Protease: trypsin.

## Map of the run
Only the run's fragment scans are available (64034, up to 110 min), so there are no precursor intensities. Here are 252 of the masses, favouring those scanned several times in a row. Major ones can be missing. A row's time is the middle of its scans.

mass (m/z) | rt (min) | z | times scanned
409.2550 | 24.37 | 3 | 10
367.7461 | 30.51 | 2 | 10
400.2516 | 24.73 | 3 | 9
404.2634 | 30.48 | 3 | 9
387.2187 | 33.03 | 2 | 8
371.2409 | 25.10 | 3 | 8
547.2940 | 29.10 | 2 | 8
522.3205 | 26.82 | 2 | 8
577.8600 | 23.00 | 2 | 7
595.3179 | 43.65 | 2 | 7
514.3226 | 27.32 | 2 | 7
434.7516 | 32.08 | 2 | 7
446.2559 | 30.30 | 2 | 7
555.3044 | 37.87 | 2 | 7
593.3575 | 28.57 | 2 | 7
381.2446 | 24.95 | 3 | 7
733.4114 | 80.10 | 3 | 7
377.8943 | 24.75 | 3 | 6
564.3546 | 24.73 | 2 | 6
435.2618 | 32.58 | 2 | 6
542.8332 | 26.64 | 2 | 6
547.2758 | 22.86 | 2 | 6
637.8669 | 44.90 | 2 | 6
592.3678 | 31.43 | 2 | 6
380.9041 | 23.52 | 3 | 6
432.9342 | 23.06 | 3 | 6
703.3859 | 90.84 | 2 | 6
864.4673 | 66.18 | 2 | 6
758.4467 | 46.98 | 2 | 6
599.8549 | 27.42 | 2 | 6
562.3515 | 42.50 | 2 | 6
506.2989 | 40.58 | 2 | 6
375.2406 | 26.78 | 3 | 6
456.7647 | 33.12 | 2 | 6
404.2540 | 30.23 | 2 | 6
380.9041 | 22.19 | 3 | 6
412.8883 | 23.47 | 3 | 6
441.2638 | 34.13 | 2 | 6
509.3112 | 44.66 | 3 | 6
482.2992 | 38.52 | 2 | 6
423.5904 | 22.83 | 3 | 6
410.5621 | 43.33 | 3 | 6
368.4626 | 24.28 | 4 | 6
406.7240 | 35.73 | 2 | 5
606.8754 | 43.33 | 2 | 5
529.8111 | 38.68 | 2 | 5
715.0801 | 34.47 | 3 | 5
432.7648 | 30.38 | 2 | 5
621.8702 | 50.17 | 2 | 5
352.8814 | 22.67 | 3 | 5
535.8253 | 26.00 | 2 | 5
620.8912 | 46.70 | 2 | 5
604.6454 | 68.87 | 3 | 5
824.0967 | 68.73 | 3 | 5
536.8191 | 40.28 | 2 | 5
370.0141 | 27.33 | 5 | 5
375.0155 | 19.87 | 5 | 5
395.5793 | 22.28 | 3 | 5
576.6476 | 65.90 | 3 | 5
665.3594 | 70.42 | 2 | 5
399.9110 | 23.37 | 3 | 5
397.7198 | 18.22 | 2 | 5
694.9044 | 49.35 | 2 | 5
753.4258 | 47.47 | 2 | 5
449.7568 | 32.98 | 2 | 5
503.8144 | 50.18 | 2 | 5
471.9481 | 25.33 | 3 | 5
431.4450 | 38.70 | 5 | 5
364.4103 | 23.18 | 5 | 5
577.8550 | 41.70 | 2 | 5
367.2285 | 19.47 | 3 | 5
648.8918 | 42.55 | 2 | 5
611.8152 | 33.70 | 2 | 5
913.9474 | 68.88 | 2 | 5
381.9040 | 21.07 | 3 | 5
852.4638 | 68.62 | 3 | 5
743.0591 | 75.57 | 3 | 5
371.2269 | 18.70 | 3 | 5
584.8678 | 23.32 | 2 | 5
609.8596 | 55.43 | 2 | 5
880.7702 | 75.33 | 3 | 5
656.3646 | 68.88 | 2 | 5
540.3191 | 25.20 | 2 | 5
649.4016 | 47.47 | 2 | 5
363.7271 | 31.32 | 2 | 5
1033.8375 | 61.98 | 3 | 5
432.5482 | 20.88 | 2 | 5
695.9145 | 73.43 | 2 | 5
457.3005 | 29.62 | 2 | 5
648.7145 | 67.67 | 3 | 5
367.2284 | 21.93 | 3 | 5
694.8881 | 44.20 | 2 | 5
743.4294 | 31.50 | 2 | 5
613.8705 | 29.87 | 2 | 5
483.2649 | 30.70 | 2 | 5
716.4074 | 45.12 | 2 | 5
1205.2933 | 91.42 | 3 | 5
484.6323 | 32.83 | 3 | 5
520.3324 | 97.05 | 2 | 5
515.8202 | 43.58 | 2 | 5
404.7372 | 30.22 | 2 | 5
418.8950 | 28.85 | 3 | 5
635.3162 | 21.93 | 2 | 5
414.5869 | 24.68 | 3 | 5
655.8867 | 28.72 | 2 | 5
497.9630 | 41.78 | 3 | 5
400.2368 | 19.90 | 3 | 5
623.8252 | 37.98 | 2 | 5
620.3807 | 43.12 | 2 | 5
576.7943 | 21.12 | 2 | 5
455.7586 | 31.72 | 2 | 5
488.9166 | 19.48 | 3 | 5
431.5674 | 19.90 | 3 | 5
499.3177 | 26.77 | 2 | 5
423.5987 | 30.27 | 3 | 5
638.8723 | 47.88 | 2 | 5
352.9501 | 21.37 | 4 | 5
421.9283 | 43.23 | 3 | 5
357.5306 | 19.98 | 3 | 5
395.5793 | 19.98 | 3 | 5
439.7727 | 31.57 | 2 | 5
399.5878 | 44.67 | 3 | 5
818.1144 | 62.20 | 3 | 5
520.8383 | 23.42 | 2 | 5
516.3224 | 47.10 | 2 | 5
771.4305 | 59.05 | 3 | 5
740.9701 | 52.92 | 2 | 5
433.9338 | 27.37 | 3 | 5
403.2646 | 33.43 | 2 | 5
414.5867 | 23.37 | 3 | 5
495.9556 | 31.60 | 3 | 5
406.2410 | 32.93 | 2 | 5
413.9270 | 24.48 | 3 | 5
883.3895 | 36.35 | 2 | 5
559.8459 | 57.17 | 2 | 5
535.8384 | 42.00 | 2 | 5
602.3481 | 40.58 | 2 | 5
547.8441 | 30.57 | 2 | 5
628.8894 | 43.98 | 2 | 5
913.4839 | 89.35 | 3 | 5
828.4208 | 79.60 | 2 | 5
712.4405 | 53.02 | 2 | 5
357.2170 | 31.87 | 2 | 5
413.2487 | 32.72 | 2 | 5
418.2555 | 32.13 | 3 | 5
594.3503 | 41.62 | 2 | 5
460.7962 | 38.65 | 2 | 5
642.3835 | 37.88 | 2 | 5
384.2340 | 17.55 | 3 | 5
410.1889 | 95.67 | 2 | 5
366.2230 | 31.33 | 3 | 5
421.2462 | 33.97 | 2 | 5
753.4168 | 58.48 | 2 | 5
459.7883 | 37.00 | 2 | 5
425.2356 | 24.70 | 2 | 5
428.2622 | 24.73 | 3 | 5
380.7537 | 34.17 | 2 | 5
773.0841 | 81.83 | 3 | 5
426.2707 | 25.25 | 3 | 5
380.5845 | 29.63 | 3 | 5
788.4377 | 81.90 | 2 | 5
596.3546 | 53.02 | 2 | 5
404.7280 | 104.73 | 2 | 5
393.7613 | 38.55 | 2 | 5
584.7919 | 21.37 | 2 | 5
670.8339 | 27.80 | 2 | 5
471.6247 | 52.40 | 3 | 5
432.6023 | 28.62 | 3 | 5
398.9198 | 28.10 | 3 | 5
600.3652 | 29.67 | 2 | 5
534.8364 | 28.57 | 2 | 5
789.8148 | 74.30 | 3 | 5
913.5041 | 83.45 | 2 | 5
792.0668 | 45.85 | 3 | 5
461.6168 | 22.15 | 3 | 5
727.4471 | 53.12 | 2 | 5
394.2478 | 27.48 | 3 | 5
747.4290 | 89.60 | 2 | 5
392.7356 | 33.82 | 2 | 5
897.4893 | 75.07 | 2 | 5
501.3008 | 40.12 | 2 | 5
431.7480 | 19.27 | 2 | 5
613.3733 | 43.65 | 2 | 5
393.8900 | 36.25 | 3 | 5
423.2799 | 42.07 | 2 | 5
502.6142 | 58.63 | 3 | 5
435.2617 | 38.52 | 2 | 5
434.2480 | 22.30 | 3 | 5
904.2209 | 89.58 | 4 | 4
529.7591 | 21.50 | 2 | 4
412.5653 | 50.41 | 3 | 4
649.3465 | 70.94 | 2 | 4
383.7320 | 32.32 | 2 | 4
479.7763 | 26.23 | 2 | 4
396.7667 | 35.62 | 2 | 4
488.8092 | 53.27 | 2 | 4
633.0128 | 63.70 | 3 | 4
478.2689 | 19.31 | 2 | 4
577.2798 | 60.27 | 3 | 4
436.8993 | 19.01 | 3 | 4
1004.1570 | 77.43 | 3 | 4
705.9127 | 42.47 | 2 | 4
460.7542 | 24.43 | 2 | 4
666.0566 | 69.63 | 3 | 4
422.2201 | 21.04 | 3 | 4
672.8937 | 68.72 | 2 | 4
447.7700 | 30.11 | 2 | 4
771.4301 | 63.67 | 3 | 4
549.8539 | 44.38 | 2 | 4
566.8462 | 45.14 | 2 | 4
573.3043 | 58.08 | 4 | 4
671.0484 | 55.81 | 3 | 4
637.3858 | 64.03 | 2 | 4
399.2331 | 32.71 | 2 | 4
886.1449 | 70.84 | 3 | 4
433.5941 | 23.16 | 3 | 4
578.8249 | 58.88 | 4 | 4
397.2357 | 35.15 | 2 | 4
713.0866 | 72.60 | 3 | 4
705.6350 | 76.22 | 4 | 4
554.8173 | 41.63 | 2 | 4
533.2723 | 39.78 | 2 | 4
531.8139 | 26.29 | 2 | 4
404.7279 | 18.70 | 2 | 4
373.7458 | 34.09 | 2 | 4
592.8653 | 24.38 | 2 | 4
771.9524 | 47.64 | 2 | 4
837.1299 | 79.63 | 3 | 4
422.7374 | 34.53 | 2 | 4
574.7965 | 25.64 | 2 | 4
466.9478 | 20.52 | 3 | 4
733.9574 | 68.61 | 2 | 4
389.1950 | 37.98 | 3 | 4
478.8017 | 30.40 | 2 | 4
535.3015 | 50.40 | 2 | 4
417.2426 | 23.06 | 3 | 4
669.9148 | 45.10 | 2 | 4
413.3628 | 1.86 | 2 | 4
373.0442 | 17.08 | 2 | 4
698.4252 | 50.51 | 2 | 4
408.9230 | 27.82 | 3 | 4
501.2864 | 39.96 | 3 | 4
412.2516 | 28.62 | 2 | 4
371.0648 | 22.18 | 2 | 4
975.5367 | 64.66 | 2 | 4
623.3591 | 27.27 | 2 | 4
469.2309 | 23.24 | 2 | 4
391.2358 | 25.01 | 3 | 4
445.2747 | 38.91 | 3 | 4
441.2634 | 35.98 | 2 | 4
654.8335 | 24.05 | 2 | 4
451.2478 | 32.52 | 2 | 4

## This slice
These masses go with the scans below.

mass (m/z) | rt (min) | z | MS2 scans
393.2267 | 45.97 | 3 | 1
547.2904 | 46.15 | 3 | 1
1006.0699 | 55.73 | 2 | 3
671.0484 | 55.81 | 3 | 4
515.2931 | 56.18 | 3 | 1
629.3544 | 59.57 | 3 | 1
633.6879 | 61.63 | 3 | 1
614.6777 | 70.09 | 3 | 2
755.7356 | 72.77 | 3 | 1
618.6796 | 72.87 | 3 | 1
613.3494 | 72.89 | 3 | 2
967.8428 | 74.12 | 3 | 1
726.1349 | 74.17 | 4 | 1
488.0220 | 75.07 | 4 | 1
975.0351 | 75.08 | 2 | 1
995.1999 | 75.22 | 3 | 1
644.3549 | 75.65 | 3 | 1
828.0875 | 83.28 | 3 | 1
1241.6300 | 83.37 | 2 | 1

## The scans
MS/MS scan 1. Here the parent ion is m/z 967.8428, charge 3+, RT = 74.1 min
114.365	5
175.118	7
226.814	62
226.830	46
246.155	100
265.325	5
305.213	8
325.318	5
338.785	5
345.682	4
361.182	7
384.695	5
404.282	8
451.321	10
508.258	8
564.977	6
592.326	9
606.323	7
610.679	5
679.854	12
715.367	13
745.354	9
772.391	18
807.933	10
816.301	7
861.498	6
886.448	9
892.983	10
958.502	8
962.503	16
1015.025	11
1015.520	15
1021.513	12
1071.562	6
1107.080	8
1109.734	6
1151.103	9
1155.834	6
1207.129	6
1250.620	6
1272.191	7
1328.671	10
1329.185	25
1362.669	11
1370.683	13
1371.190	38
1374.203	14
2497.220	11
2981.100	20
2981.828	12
Proposed sequence: (tmtpro)-VNTIEERPGGAANVAMNIASLGAN(deam)AR
ID confidence: 0.40
Could also be: something unlisted - 0.60
Peak assignments: {"175.118": "y1", "246.155": "y2", "305.213": "whole tag", "361.182": "y3", "404.282": "b1", "861.498": "b5", "1015.025": "b17++", "1015.520": "b17++ 13C", "1071.562": "b18++", "1107.080": "b19++", "1207.129": "b21++", "1328.671": "b24++"}

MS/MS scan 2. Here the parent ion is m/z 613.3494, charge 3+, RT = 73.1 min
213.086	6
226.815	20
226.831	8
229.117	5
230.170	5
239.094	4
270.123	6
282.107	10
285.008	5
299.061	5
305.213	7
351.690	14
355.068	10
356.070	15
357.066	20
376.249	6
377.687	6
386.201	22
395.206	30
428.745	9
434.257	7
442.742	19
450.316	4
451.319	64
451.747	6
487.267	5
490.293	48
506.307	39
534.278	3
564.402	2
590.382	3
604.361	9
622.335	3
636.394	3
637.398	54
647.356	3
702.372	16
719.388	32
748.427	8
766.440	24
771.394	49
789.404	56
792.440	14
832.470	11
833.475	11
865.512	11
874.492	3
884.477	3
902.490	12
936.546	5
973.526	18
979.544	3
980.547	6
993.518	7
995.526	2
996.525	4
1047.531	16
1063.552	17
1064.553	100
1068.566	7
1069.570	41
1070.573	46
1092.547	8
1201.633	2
Proposed sequence: (tmtpro)-ANPDSLAVEWK(tmtpro)
ID confidence: 0.99
Could also be: none in contention
Peak assignments: {"305.213": "whole tag", "376.249": "b1", "451.319": "y1", "490.293": "b2", "637.398": "y2", "702.372": "b4", "748.427": "y3-H2O", "766.440": "y3", "771.394": "b5-H2O", "789.404": "b5", "865.512": "y4", "874.492": "a6", "884.477": "b6-H2O", "902.490": "b6", "936.546": "y5", "973.526": "b7", "1201.633": "b9"}
Further peaks fit a co-eluting peptide: (tmtpro)-EGLDIFAR (2+, m/z 612.85): y4 506.307, b3 604.361, b4 719.388, b5 832.470, b6 979.544

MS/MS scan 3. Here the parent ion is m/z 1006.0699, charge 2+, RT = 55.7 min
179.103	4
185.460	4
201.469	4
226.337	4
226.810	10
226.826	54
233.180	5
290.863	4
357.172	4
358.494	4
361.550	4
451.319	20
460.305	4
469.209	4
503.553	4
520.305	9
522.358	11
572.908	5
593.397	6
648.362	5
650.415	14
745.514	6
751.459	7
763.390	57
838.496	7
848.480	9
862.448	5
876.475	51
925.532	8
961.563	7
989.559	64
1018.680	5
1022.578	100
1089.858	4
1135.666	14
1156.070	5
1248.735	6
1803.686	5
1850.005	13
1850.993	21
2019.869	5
Proposed sequence: (tmtpro)-GASQN(deam)IIPSSTGAAK(tmtpro)
ID confidence: 0.98
Could also be: none in contention
Peak assignments: {"451.319": "y1", "520.305": "b3", "522.358": "y2", "593.397": "y3", "648.362": "b4", "650.415": "y4", "751.459": "y5", "763.390": "b5", "838.496": "y6", "848.480": "a6", "876.475": "b6", "925.532": "y7", "961.563": "a7", "989.559": "b7", "1022.578": "y8", "1135.666": "y9"}

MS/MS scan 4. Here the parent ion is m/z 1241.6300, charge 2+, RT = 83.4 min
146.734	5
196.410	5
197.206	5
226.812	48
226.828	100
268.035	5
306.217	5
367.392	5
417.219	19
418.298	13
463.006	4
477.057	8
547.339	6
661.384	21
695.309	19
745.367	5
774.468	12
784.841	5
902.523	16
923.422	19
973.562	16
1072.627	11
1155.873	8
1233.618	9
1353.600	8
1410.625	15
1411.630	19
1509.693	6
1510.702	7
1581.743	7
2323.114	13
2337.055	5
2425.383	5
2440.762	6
Proposed sequence: (tmtpro)-LENLQAVGPAFDLDYDQNR
ID confidence: 0.99
Could also be: none in contention
Peak assignments: {"417.219": "y3", "418.298": "b1", "547.339": "b2", "661.384": "b3", "695.309": "y5", "774.468": "b4", "902.523": "b5", "923.422": "y7", "973.562": "b6", "1072.627": "b7", "1353.600": "y11", "1410.625": "y12", "1411.630": "y12 13C", "1509.693": "y13", "1510.702": "y13 13C"}

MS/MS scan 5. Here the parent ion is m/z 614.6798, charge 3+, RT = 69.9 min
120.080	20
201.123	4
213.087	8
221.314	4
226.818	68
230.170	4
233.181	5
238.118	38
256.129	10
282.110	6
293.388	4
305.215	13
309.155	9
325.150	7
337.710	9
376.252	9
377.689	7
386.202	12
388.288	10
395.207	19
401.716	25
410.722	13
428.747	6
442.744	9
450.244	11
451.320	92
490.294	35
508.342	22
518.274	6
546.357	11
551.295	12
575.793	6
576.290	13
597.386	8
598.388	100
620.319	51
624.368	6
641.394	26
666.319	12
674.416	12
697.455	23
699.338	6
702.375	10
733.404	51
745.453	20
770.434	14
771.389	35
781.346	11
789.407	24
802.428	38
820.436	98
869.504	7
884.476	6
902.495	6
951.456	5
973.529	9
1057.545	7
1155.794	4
Relative to scan 2, this peptide measures about 3.99 Da heavier. The peaks in common include scan 2's b1, b2, b4, b5, b6, b7 and y1. Moved by the same mass: scan 2's y2 to 641.394, y3 to 770.434, y4 to 869.504.
Proposed sequence: (tmtpro)-ANPDSLAVEW(kyn)K(tmtpro)
ID confidence: 0.90
Could also be: none in contention
Peak assignments: {"305.215": "whole tag", "376.252": "b1", "451.320": "y1", "490.294": "b2", "624.368": "y2-NH3", "641.394": "y2", "702.375": "b4", "770.434": "y3", "771.389": "b5-H2O", "789.407": "b5", "869.504": "y4", "884.476": "b6-H2O", "902.495": "b6", "973.529": "b7"}

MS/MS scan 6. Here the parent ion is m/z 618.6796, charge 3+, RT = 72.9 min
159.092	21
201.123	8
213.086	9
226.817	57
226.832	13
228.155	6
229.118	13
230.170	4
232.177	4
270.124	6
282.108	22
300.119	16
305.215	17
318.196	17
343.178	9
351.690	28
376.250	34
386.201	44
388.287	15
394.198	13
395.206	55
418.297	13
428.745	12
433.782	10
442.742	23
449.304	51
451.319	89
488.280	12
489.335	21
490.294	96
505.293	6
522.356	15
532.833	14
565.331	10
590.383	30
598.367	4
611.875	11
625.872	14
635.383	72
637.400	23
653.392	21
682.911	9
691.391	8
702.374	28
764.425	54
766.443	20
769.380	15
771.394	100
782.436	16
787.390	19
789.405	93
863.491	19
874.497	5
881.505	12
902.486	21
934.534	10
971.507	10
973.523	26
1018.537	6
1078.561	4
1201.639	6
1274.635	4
Compared with scan 2, the neutral mass is about 15.99 Da heavier. The peaks in common include scan 2's b1, b2, b4, b5, b6, b7, b9 and y1. Shifted by that mass: that scan's y2 to 653.392, y3 to 782.436, y4 to 881.505.
Proposed sequence: (tmtpro)-ANPDSLAVEW(ox)K(tmtpro)
ID confidence: 0.90
Could also be: none in contention
Peak assignments: {"159.092": "immonium W", "201.123": "int. SL", "213.086": "int. PD", "229.118": "int. VE", "282.108": "int. PDS-H2O", "300.119": "int. PDS", "305.215": "whole tag", "376.250": "b1", "451.319": "y1", "490.294": "b2", "635.383": "y2-H2O", "653.392": "y2", "702.374": "b4", "764.425": "y3-H2O", "771.394": "b5-H2O", "782.436": "y3", "789.405": "b5", "863.491": "y4-H2O", "874.497": "a6", "881.505": "y4", "902.486": "b6", "934.534": "y5-H2O", "973.523": "b7", "1201.639": "b9"}

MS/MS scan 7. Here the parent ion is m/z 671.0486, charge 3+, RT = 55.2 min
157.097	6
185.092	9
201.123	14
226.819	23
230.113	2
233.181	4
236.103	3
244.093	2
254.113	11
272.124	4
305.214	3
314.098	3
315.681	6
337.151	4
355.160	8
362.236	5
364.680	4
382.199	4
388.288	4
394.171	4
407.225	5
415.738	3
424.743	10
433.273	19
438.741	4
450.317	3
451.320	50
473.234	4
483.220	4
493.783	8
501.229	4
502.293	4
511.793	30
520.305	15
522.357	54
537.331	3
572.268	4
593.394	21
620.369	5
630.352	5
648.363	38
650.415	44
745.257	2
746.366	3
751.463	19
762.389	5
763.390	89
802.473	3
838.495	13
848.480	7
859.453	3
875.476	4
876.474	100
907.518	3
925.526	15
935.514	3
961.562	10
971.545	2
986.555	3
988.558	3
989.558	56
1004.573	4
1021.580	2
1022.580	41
Same neutral mass as scan 3, in a different charge state. The peaks in common include that scan's y1, y2, y3, y4, y5, y6, y7 and y8.
Proposed sequence: (tmtpro)-GASQN(deam)IIPSSTGAAK(tmtpro)
ID confidence: 0.99
Could also be: none in contention
Peak assignments: {"157.097": "int. PS-CO", "185.092": "int. PS", "230.113": "int. TGA", "244.093": "int. QN(deam)", "254.113": "int. PSS-H2O", "272.124": "int. PSS", "305.214": "whole tag", "362.236": "b1", "433.273": "b2", "451.320": "y1", "501.229": "int. PSSTGA", "502.293": "b3-H2O", "511.793": "y8++", "520.305": "b3", "522.357": "y2", "593.394": "y3", "620.369": "a4", "630.352": "b4-H2O", "648.363": "b4", "650.415": "y4", "746.366": "b5-NH3", "751.463": "y5", "763.390": "b5", "838.495": "y6", "848.480": "a6", "859.453": "b6-NH3", "876.474": "b6", "907.518": "y7-H2O", "925.526": "y7", "961.562": "a7", "971.545": "b7-H2O", "989.558": "b7", "1004.573": "y8-H2O", "1022.580": "y8"}

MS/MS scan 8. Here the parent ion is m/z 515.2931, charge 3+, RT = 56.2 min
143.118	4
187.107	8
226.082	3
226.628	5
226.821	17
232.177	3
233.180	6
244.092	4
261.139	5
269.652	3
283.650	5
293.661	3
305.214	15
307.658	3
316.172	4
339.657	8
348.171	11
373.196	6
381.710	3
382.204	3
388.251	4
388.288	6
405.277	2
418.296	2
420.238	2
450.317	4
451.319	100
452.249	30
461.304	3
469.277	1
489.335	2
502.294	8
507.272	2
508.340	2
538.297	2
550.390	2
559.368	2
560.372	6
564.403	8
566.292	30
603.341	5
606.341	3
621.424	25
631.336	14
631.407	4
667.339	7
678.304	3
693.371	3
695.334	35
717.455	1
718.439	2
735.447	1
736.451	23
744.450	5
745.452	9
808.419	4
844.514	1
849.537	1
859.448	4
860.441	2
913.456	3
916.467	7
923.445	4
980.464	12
Proposed sequence: (tmtpro)-M(ox)NELDGIK(tmtpro)
ID confidence: 0.99
Could also be: none in contention
Peak assignments: {"226.082": "int. NE-H2O", "244.092": "int. NE", "305.214": "whole tag", "451.319": "y1", "452.249": "b1", "502.294": "b2-CH4SO", "538.297": "a2", "564.403": "y2", "566.292": "b2", "621.424": "y3", "631.336": "b3-CH4SO", "667.339": "a3", "678.304": "b3-NH3", "695.334": "b3", "718.439": "y4-H2O", "736.451": "y4", "808.419": "b4", "849.537": "y5", "859.448": "b5-CH4SO", "916.467": "b6-CH4SO", "923.445": "b5", "980.464": "b6"}

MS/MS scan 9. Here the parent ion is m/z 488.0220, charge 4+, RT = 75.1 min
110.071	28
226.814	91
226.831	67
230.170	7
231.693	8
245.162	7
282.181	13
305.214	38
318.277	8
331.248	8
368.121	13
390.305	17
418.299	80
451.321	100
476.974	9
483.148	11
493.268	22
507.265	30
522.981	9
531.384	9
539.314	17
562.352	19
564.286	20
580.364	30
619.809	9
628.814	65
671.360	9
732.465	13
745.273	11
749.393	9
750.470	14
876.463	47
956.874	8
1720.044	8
Proposed sequence: (tmtpro)-ILDDDHWGLEK(tmtpro)
ID confidence: 0.99
Could also be: none in contention
Peak assignments: {"110.071": "immonium H", "305.214": "whole tag", "368.121": "int. DDH", "390.305": "a1", "418.299": "b1", "451.321": "y1", "483.148": "int. DDDH", "507.265": "b6++", "531.384": "b2", "562.352": "y2-H2O", "580.364": "y2", "619.809": "b8-H2O++", "628.814": "b8++", "732.465": "y4-H2O", "750.470": "y4", "876.463": "b5"}

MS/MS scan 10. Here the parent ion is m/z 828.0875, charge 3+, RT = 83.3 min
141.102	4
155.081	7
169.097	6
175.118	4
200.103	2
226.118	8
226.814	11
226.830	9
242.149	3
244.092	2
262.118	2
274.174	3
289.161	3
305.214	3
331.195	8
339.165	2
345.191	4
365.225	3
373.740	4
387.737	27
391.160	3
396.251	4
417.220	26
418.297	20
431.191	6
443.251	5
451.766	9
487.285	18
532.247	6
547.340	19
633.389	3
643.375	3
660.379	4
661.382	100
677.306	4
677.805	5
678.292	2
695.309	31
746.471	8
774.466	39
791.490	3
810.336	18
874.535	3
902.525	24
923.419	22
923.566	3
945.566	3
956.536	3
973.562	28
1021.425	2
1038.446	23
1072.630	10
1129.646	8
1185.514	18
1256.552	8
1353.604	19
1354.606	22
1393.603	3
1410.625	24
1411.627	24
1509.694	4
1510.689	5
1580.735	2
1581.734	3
The same neutral mass as scan 4, in a different charge state and at about the same time. Shared peaks include scan 4's b6, b7, y3, y5, y7, y11, y12 and y13.
Proposed sequence: (tmtpro)-LENLQAVGPAFDLDYDQNR
ID confidence: 0.99
Could also be: none in contention
Peak assignments: {"141.102": "int. PA-CO", "155.081": "int. GP", "169.097": "int. PA", "175.118": "y1", "200.103": "int. QA", "226.118": "int. GPA", "242.149": "int. LQ", "244.092": "int. EN", "289.161": "y2", "305.214": "whole tag", "417.220": "y3", "418.297": "b1", "431.191": "int. PAFD", "532.247": "y4", "547.340": "b2", "633.389": "a3", "643.375": "b3-H2O", "661.382": "b3", "677.306": "y11++", "677.805": "y11++ 13C", "695.309": "y5", "746.471": "a4", "774.466": "b4", "810.336": "y6", "874.535": "a5", "902.525": "b5", "923.419": "y7", "945.566": "a6", "956.536": "b6-NH3", "973.562": "b6", "1021.425": "y8-NH3", "1038.446": "y8", "1072.630": "b7", "1129.646": "b8", "1185.514": "y9", "1256.552": "y10", "1353.604": "y11", "1354.606": "y11 13C", "1393.603": "y12-NH3", "1410.625": "y12", "1411.627": "y12 13C", "1509.694": "y13", "1510.689": "y13 13C", "1580.735": "y14", "1581.734": "y14 13C"}

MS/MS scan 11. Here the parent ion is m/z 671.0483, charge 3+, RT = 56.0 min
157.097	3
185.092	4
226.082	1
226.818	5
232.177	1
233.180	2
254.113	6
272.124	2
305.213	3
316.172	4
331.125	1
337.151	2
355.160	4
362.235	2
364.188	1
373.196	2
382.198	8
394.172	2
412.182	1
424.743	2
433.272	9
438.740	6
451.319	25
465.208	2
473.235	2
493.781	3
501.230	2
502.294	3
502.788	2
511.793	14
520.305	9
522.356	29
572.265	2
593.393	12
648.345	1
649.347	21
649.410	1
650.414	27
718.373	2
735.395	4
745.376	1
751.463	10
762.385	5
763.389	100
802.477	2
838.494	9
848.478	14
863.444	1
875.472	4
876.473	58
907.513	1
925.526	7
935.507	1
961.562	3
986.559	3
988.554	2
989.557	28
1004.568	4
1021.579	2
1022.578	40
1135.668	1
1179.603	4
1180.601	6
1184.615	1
The same precursor as scan 7. A modification may sit on another residue here, which would move the fragments between the two sites. Shared peaks include that scan's y2, y3, y4, y5, y6, y7, y8 and y8++.
Proposed sequence: (tmtpro)-GASQ(deam)NIIPSSTGAAK(tmtpro)
ID confidence: 0.95
Could also be: none in contention
Peak assignments: {"157.097": "int. PS-CO", "185.092": "int. PS", "254.113": "int. PSS-H2O", "272.124": "int. PSS", "305.213": "whole tag", "331.125": "int. SQ(deam)N", "362.235": "b1", "433.272": "b2", "451.319": "y1", "501.230": "int. PSSTGA", "502.294": "b3-H2O", "502.788": "y8-H2O++", "511.793": "y8++", "520.305": "b3", "522.356": "y2", "593.393": "y3", "649.347": "b4", "650.414": "y4", "735.395": "a5", "745.376": "b5-H2O", "751.463": "y5", "763.389": "b5", "838.494": "y6", "848.478": "a6", "876.473": "b6", "907.513": "y7-H2O", "925.526": "y7", "961.562": "a7", "989.557": "b7", "1004.568": "y8-H2O", "1022.578": "y8", "1135.668": "y9"}

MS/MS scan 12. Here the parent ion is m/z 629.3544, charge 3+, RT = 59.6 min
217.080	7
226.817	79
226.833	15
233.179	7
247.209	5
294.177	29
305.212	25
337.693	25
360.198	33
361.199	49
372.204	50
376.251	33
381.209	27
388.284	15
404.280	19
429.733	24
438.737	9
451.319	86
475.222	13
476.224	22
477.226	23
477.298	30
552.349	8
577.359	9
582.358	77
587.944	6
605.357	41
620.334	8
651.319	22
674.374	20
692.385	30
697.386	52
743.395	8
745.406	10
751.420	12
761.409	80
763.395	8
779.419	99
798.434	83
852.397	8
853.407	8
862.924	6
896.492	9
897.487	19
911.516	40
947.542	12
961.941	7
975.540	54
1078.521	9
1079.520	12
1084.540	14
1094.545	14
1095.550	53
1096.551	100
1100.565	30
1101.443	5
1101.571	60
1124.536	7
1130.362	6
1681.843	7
Proposed sequence: (tmtpro)-ATQSSPVITDMK(tmtpro)
ID confidence: 0.99
Could also be: none in contention
Peak assignments: {"217.080": "int. TD", "305.212": "whole tag", "376.251": "b1", "451.319": "y1", "477.298": "b2", "577.359": "a3", "582.358": "y2", "605.357": "b3", "674.374": "b4-H2O", "692.385": "b4", "697.386": "y3", "751.420": "a5", "761.409": "b5-H2O", "779.419": "b5", "798.434": "y4", "911.516": "y5", "947.542": "a7", "975.540": "b7"}

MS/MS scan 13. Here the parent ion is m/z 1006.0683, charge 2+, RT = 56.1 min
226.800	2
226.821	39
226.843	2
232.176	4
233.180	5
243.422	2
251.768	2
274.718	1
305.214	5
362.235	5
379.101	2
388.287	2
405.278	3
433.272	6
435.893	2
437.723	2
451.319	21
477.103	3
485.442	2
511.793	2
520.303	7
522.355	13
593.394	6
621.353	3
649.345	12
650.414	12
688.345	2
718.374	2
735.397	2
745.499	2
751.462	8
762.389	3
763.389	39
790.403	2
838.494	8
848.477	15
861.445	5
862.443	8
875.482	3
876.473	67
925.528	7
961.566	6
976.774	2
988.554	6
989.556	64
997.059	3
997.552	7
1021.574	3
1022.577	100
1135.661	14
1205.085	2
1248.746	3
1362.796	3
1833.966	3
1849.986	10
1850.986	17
The same neutral mass as scan 11, in a different charge state and at about the same time. Recurring here: scan 11's y3, y4, y5, y6, y7, y8, y8++ and y9.
Proposed sequence: (tmtpro)-GASQ(deam)NIIPSSTGAAK(tmtpro)
ID confidence: 0.99
Could also be: none in contention
Peak assignments: {"305.214": "whole tag", "362.235": "b1", "405.278": "a2", "433.272": "b2", "451.319": "y1", "511.793": "y8++", "520.303": "b3", "522.355": "y2", "593.394": "y3", "621.353": "a4", "649.345": "b4", "650.414": "y4", "735.397": "a5", "751.462": "y5", "763.389": "b5", "838.494": "y6", "848.477": "a6", "876.473": "b6", "925.528": "y7", "961.566": "a7", "989.556": "b7", "997.059": "precursor-H2O++", "997.552": "precursor-NH3++", "1022.577": "y8", "1135.661": "y9", "1248.746": "y10", "1362.796": "y11"}

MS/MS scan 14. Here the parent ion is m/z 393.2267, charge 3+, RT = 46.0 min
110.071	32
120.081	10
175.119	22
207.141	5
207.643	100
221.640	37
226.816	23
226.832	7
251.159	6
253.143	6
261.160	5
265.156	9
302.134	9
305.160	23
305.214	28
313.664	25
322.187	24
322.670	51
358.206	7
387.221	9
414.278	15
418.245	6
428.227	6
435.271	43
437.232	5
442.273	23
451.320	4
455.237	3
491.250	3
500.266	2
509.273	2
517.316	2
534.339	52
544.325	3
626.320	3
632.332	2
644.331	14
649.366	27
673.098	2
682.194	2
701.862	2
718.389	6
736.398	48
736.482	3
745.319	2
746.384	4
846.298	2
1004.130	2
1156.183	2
Proposed sequence: (tmtpro)-HSDVLFR
ID confidence: 0.99
Could also be: none in contention
Peak assignments: {"110.071": "immonium H", "120.081": "immonium F", "175.119": "y1", "221.640": "b1++", "261.160": "int. LF", "265.156": "b2++", "302.134": "int. SDV", "305.160": "y2-NH3", "305.214": "whole tag", "313.664": "b3-H2O++", "322.187": "y2", "322.670": "b3++", "387.221": "precursor-H2O+++", "414.278": "a1", "418.245": "y3-NH3", "435.271": "y3", "442.273": "b1", "517.316": "y4-NH3", "534.339": "y4", "626.320": "b3-H2O", "644.331": "b3", "649.366": "y5", "718.389": "y6-H2O", "736.398": "y6"}

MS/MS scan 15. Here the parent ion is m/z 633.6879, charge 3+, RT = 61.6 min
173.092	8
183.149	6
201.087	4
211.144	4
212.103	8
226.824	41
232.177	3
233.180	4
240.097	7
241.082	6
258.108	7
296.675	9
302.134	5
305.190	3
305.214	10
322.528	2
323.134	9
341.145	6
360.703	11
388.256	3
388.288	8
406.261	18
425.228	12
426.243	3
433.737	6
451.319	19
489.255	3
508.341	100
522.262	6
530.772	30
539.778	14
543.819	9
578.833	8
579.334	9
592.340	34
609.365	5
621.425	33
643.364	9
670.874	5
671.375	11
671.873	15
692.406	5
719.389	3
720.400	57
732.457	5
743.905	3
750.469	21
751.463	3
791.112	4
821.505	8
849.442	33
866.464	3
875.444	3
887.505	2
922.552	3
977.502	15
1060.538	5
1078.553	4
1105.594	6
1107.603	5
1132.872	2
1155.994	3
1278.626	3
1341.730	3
Proposed sequence: (tmtpro)-TWQEQTAELGK(tmtpro)
ID confidence: 0.99
Could also be: none in contention
Peak assignments: {"173.092": "int. TA", "201.087": "int. AE", "240.097": "int. QE-H2O", "258.108": "int. QE", "302.134": "int. TAE", "305.214": "whole tag", "406.261": "b1", "451.319": "y1", "508.341": "y2", "592.340": "b2", "621.425": "y3", "692.406": "a3", "720.400": "b3", "732.457": "y4-H2O", "750.469": "y4", "821.505": "y5", "849.442": "b4", "922.552": "y6", "977.502": "b5", "1060.538": "b6-H2O", "1078.553": "b6", "1278.626": "b8"}

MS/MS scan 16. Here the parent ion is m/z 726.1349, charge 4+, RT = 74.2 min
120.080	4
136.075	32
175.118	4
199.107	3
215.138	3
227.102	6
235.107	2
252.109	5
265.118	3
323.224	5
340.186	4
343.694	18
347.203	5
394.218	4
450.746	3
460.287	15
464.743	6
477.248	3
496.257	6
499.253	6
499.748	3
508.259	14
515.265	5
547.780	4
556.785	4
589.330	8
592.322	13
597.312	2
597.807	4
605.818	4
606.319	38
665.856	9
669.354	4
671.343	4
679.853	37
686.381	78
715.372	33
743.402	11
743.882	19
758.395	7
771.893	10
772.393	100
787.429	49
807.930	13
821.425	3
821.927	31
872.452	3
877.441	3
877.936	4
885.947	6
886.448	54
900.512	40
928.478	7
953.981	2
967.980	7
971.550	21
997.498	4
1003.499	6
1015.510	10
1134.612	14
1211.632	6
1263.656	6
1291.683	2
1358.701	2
Proposed sequence: not identified

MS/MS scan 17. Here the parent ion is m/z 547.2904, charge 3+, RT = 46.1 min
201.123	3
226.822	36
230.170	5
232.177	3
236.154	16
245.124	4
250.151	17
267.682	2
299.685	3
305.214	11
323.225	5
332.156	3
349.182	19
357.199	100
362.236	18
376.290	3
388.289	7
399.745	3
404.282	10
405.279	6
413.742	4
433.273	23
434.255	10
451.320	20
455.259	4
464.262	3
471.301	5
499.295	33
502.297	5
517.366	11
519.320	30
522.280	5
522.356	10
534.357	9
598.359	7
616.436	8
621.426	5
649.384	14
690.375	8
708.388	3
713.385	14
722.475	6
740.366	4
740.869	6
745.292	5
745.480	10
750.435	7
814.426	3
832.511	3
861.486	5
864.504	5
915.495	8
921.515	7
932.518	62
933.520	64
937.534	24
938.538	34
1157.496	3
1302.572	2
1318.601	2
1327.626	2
Proposed sequence: (ac)-ATQSSPVITDM(ox)K(tmtpro)
ID confidence: 0.90
Could also be: none in contention
Peak assignments: {"267.682": "y2-CH4SO++", "299.685": "y2++", "305.214": "whole tag", "357.199": "y3++", "451.320": "y1", "455.259": "y5-H2O++", "464.262": "y5++", "534.357": "y2-CH4SO", "598.359": "y2", "649.384": "y3-CH4SO", "713.385": "y3", "750.435": "y4-CH4SO", "814.426": "y4"}
Further peaks fit a co-eluting peptide: (tmtpro)-VLVESSR (2+, m/z 547.33): y3 349.182, b2 517.366, b3 616.436, b4 745.480, b5 832.511

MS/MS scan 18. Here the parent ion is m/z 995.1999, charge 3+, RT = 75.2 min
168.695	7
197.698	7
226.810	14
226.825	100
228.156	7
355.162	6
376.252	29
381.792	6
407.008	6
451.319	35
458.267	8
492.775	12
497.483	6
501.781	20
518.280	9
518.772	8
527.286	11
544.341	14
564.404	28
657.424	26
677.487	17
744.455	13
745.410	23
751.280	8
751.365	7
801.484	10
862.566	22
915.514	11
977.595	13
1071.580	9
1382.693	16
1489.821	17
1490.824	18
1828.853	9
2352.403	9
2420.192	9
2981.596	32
Proposed sequence: (tmtpro)-APALSGNSSYELPAADGTN(deam)GQLLK(tmtpro)
ID confidence: 0.98
Could also be: none in contention
Peak assignments: {"355.162": "int. PAAD", "376.252": "b1", "451.319": "y1", "544.341": "b3", "564.404": "y2", "657.424": "b4", "677.487": "y3", "744.455": "b5", "745.410": "y12++", "801.484": "b6", "862.566": "y5", "915.514": "b7", "977.595": "y6", "1071.580": "b9-H2O", "1489.821": "y12", "1490.824": "y12 13C", "2420.192": "b22"}

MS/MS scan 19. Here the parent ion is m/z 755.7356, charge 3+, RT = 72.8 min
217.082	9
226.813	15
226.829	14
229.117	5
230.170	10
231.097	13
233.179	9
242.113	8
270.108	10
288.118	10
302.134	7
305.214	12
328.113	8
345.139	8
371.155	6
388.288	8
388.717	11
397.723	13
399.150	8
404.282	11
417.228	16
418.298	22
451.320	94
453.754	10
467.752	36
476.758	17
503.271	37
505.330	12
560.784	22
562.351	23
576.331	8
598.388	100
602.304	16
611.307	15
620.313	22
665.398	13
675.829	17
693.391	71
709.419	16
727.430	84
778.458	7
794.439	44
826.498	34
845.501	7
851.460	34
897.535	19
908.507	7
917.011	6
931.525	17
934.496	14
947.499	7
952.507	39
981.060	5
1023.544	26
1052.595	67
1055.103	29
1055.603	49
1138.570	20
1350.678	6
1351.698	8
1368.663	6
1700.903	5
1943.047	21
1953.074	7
Proposed sequence: (tmtpro)-LSGMTGTADTEAVEFK(tmtpro)
ID confidence: 0.99
Could also be: none in contention
Peak assignments: {"217.082": "int. DT", "229.117": "int. VE", "231.097": "int. TE", "270.108": "int. TAD-H2O", "288.118": "int. TAD", "302.134": "int. TEA", "305.214": "whole tag", "345.139": "int. GTAD", "418.298": "b1", "451.320": "y1", "505.330": "b2", "562.351": "b3", "598.388": "y2", "665.398": "a4", "693.391": "b4", "709.419": "y3-H2O", "727.430": "y3", "794.439": "b5", "826.498": "y4", "851.460": "b6", "897.535": "y5", "934.496": "b7-H2O", "952.507": "b7", "1023.544": "b8", "1138.570": "b9", "1368.663": "b11"}

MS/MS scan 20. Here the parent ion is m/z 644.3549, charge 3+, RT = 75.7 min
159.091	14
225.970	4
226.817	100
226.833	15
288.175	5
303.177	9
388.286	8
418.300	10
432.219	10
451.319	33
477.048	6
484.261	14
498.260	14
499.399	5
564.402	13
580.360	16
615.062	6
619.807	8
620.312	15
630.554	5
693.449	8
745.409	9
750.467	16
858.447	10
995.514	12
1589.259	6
Proposed sequence: (tmtpro)-ILDDD(-h2o)HWGLEK(tmtpro)
ID confidence: 0.30
Could also be: (tmtpro)-ILD(-h2o)DDHWGLEK(tmtpro) - 0.30; (tmtpro)-ILDD(-h2o)DHWGLEK(tmtpro) - 0.30
Localization is not certain.
Peak assignments, assuming the first: {"159.091": "immonium W", "418.300": "b1", "451.319": "y1", "498.260": "b6++", "580.360": "y2", "619.807": "b8++", "693.449": "y3", "750.467": "y4", "858.447": "b5", "995.514": "b6"}

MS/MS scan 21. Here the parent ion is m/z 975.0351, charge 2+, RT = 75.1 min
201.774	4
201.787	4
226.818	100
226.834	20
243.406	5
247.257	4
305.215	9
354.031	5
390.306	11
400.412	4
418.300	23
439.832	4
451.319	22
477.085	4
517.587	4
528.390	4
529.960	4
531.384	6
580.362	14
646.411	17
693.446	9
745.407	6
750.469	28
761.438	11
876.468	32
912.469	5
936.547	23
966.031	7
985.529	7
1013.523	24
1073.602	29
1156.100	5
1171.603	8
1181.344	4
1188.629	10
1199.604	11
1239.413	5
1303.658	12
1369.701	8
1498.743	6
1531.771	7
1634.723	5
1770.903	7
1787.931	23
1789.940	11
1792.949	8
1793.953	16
The same neutral mass as scan 9, at another charge and at about the same time. Shared peaks include scan 9's b1, b2, b5, y1, y2 and y4.
Proposed sequence: (tmtpro)-ILDDDHWGLEK(tmtpro)
ID confidence: 0.99
Could also be: none in contention
Peak assignments: {"305.215": "whole tag", "390.306": "a1", "418.300": "b1", "451.319": "y1", "531.384": "b2", "580.362": "y2", "646.411": "b3", "693.446": "y3", "750.469": "y4", "761.438": "b4", "876.468": "b5", "936.547": "y5", "966.031": "precursor-H2O++", "985.529": "a6", "1013.523": "b6", "1073.602": "y6", "1171.603": "y7-NH3", "1188.629": "y7", "1199.604": "b7", "1303.658": "y8", "1369.701": "b9", "1498.743": "b10", "1531.771": "y10"}

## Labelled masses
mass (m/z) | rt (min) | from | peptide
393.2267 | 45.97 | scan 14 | (tmtpro)-HSDVLFR
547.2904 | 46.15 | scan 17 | (ac)-ATQSSPVITDM(ox)K(tmtpro)
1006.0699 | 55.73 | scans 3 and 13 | (tmtpro)-GASQ(deam)NIIPSSTGAAK(tmtpro)
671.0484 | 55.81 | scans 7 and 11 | (tmtpro)-GASQN(deam)IIPSSTGAAK(tmtpro)
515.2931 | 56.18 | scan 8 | (tmtpro)-M(ox)NELDGIK(tmtpro)
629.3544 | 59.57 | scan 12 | (tmtpro)-ATQSSPVITDMK(tmtpro)
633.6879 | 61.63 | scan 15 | (tmtpro)-TWQEQTAELGK(tmtpro)
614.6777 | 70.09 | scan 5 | (tmtpro)-ANPDSLAVEW(kyn)K(tmtpro)
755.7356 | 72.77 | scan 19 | (tmtpro)-LSGMTGTADTEAVEFK(tmtpro)
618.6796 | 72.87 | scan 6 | (tmtpro)-ANPDSLAVEW(ox)K(tmtpro)
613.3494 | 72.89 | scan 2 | (tmtpro)-ANPDSLAVEWK(tmtpro)
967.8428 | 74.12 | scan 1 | (tmtpro)-VNTIEERPGGAANVAMNIASLGAN(deam)AR (only a guess)
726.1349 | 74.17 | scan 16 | unlabelled
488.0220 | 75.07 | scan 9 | (tmtpro)-ILDDDHWGLEK(tmtpro)
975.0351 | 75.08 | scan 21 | (tmtpro)-ILDDDHWGLEK(tmtpro)
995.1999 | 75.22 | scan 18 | (tmtpro)-APALSGNSSYELPAADGTN(deam)GQLLK(tmtpro)
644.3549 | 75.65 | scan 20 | (tmtpro)-ILDDD(-h2o)HWGLEK(tmtpro) (site uncertain)
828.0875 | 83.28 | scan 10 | (tmtpro)-LENLQAVGPAFDLDYDQNR
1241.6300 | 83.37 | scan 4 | (tmtpro)-LENLQAVGPAFDLDYDQNR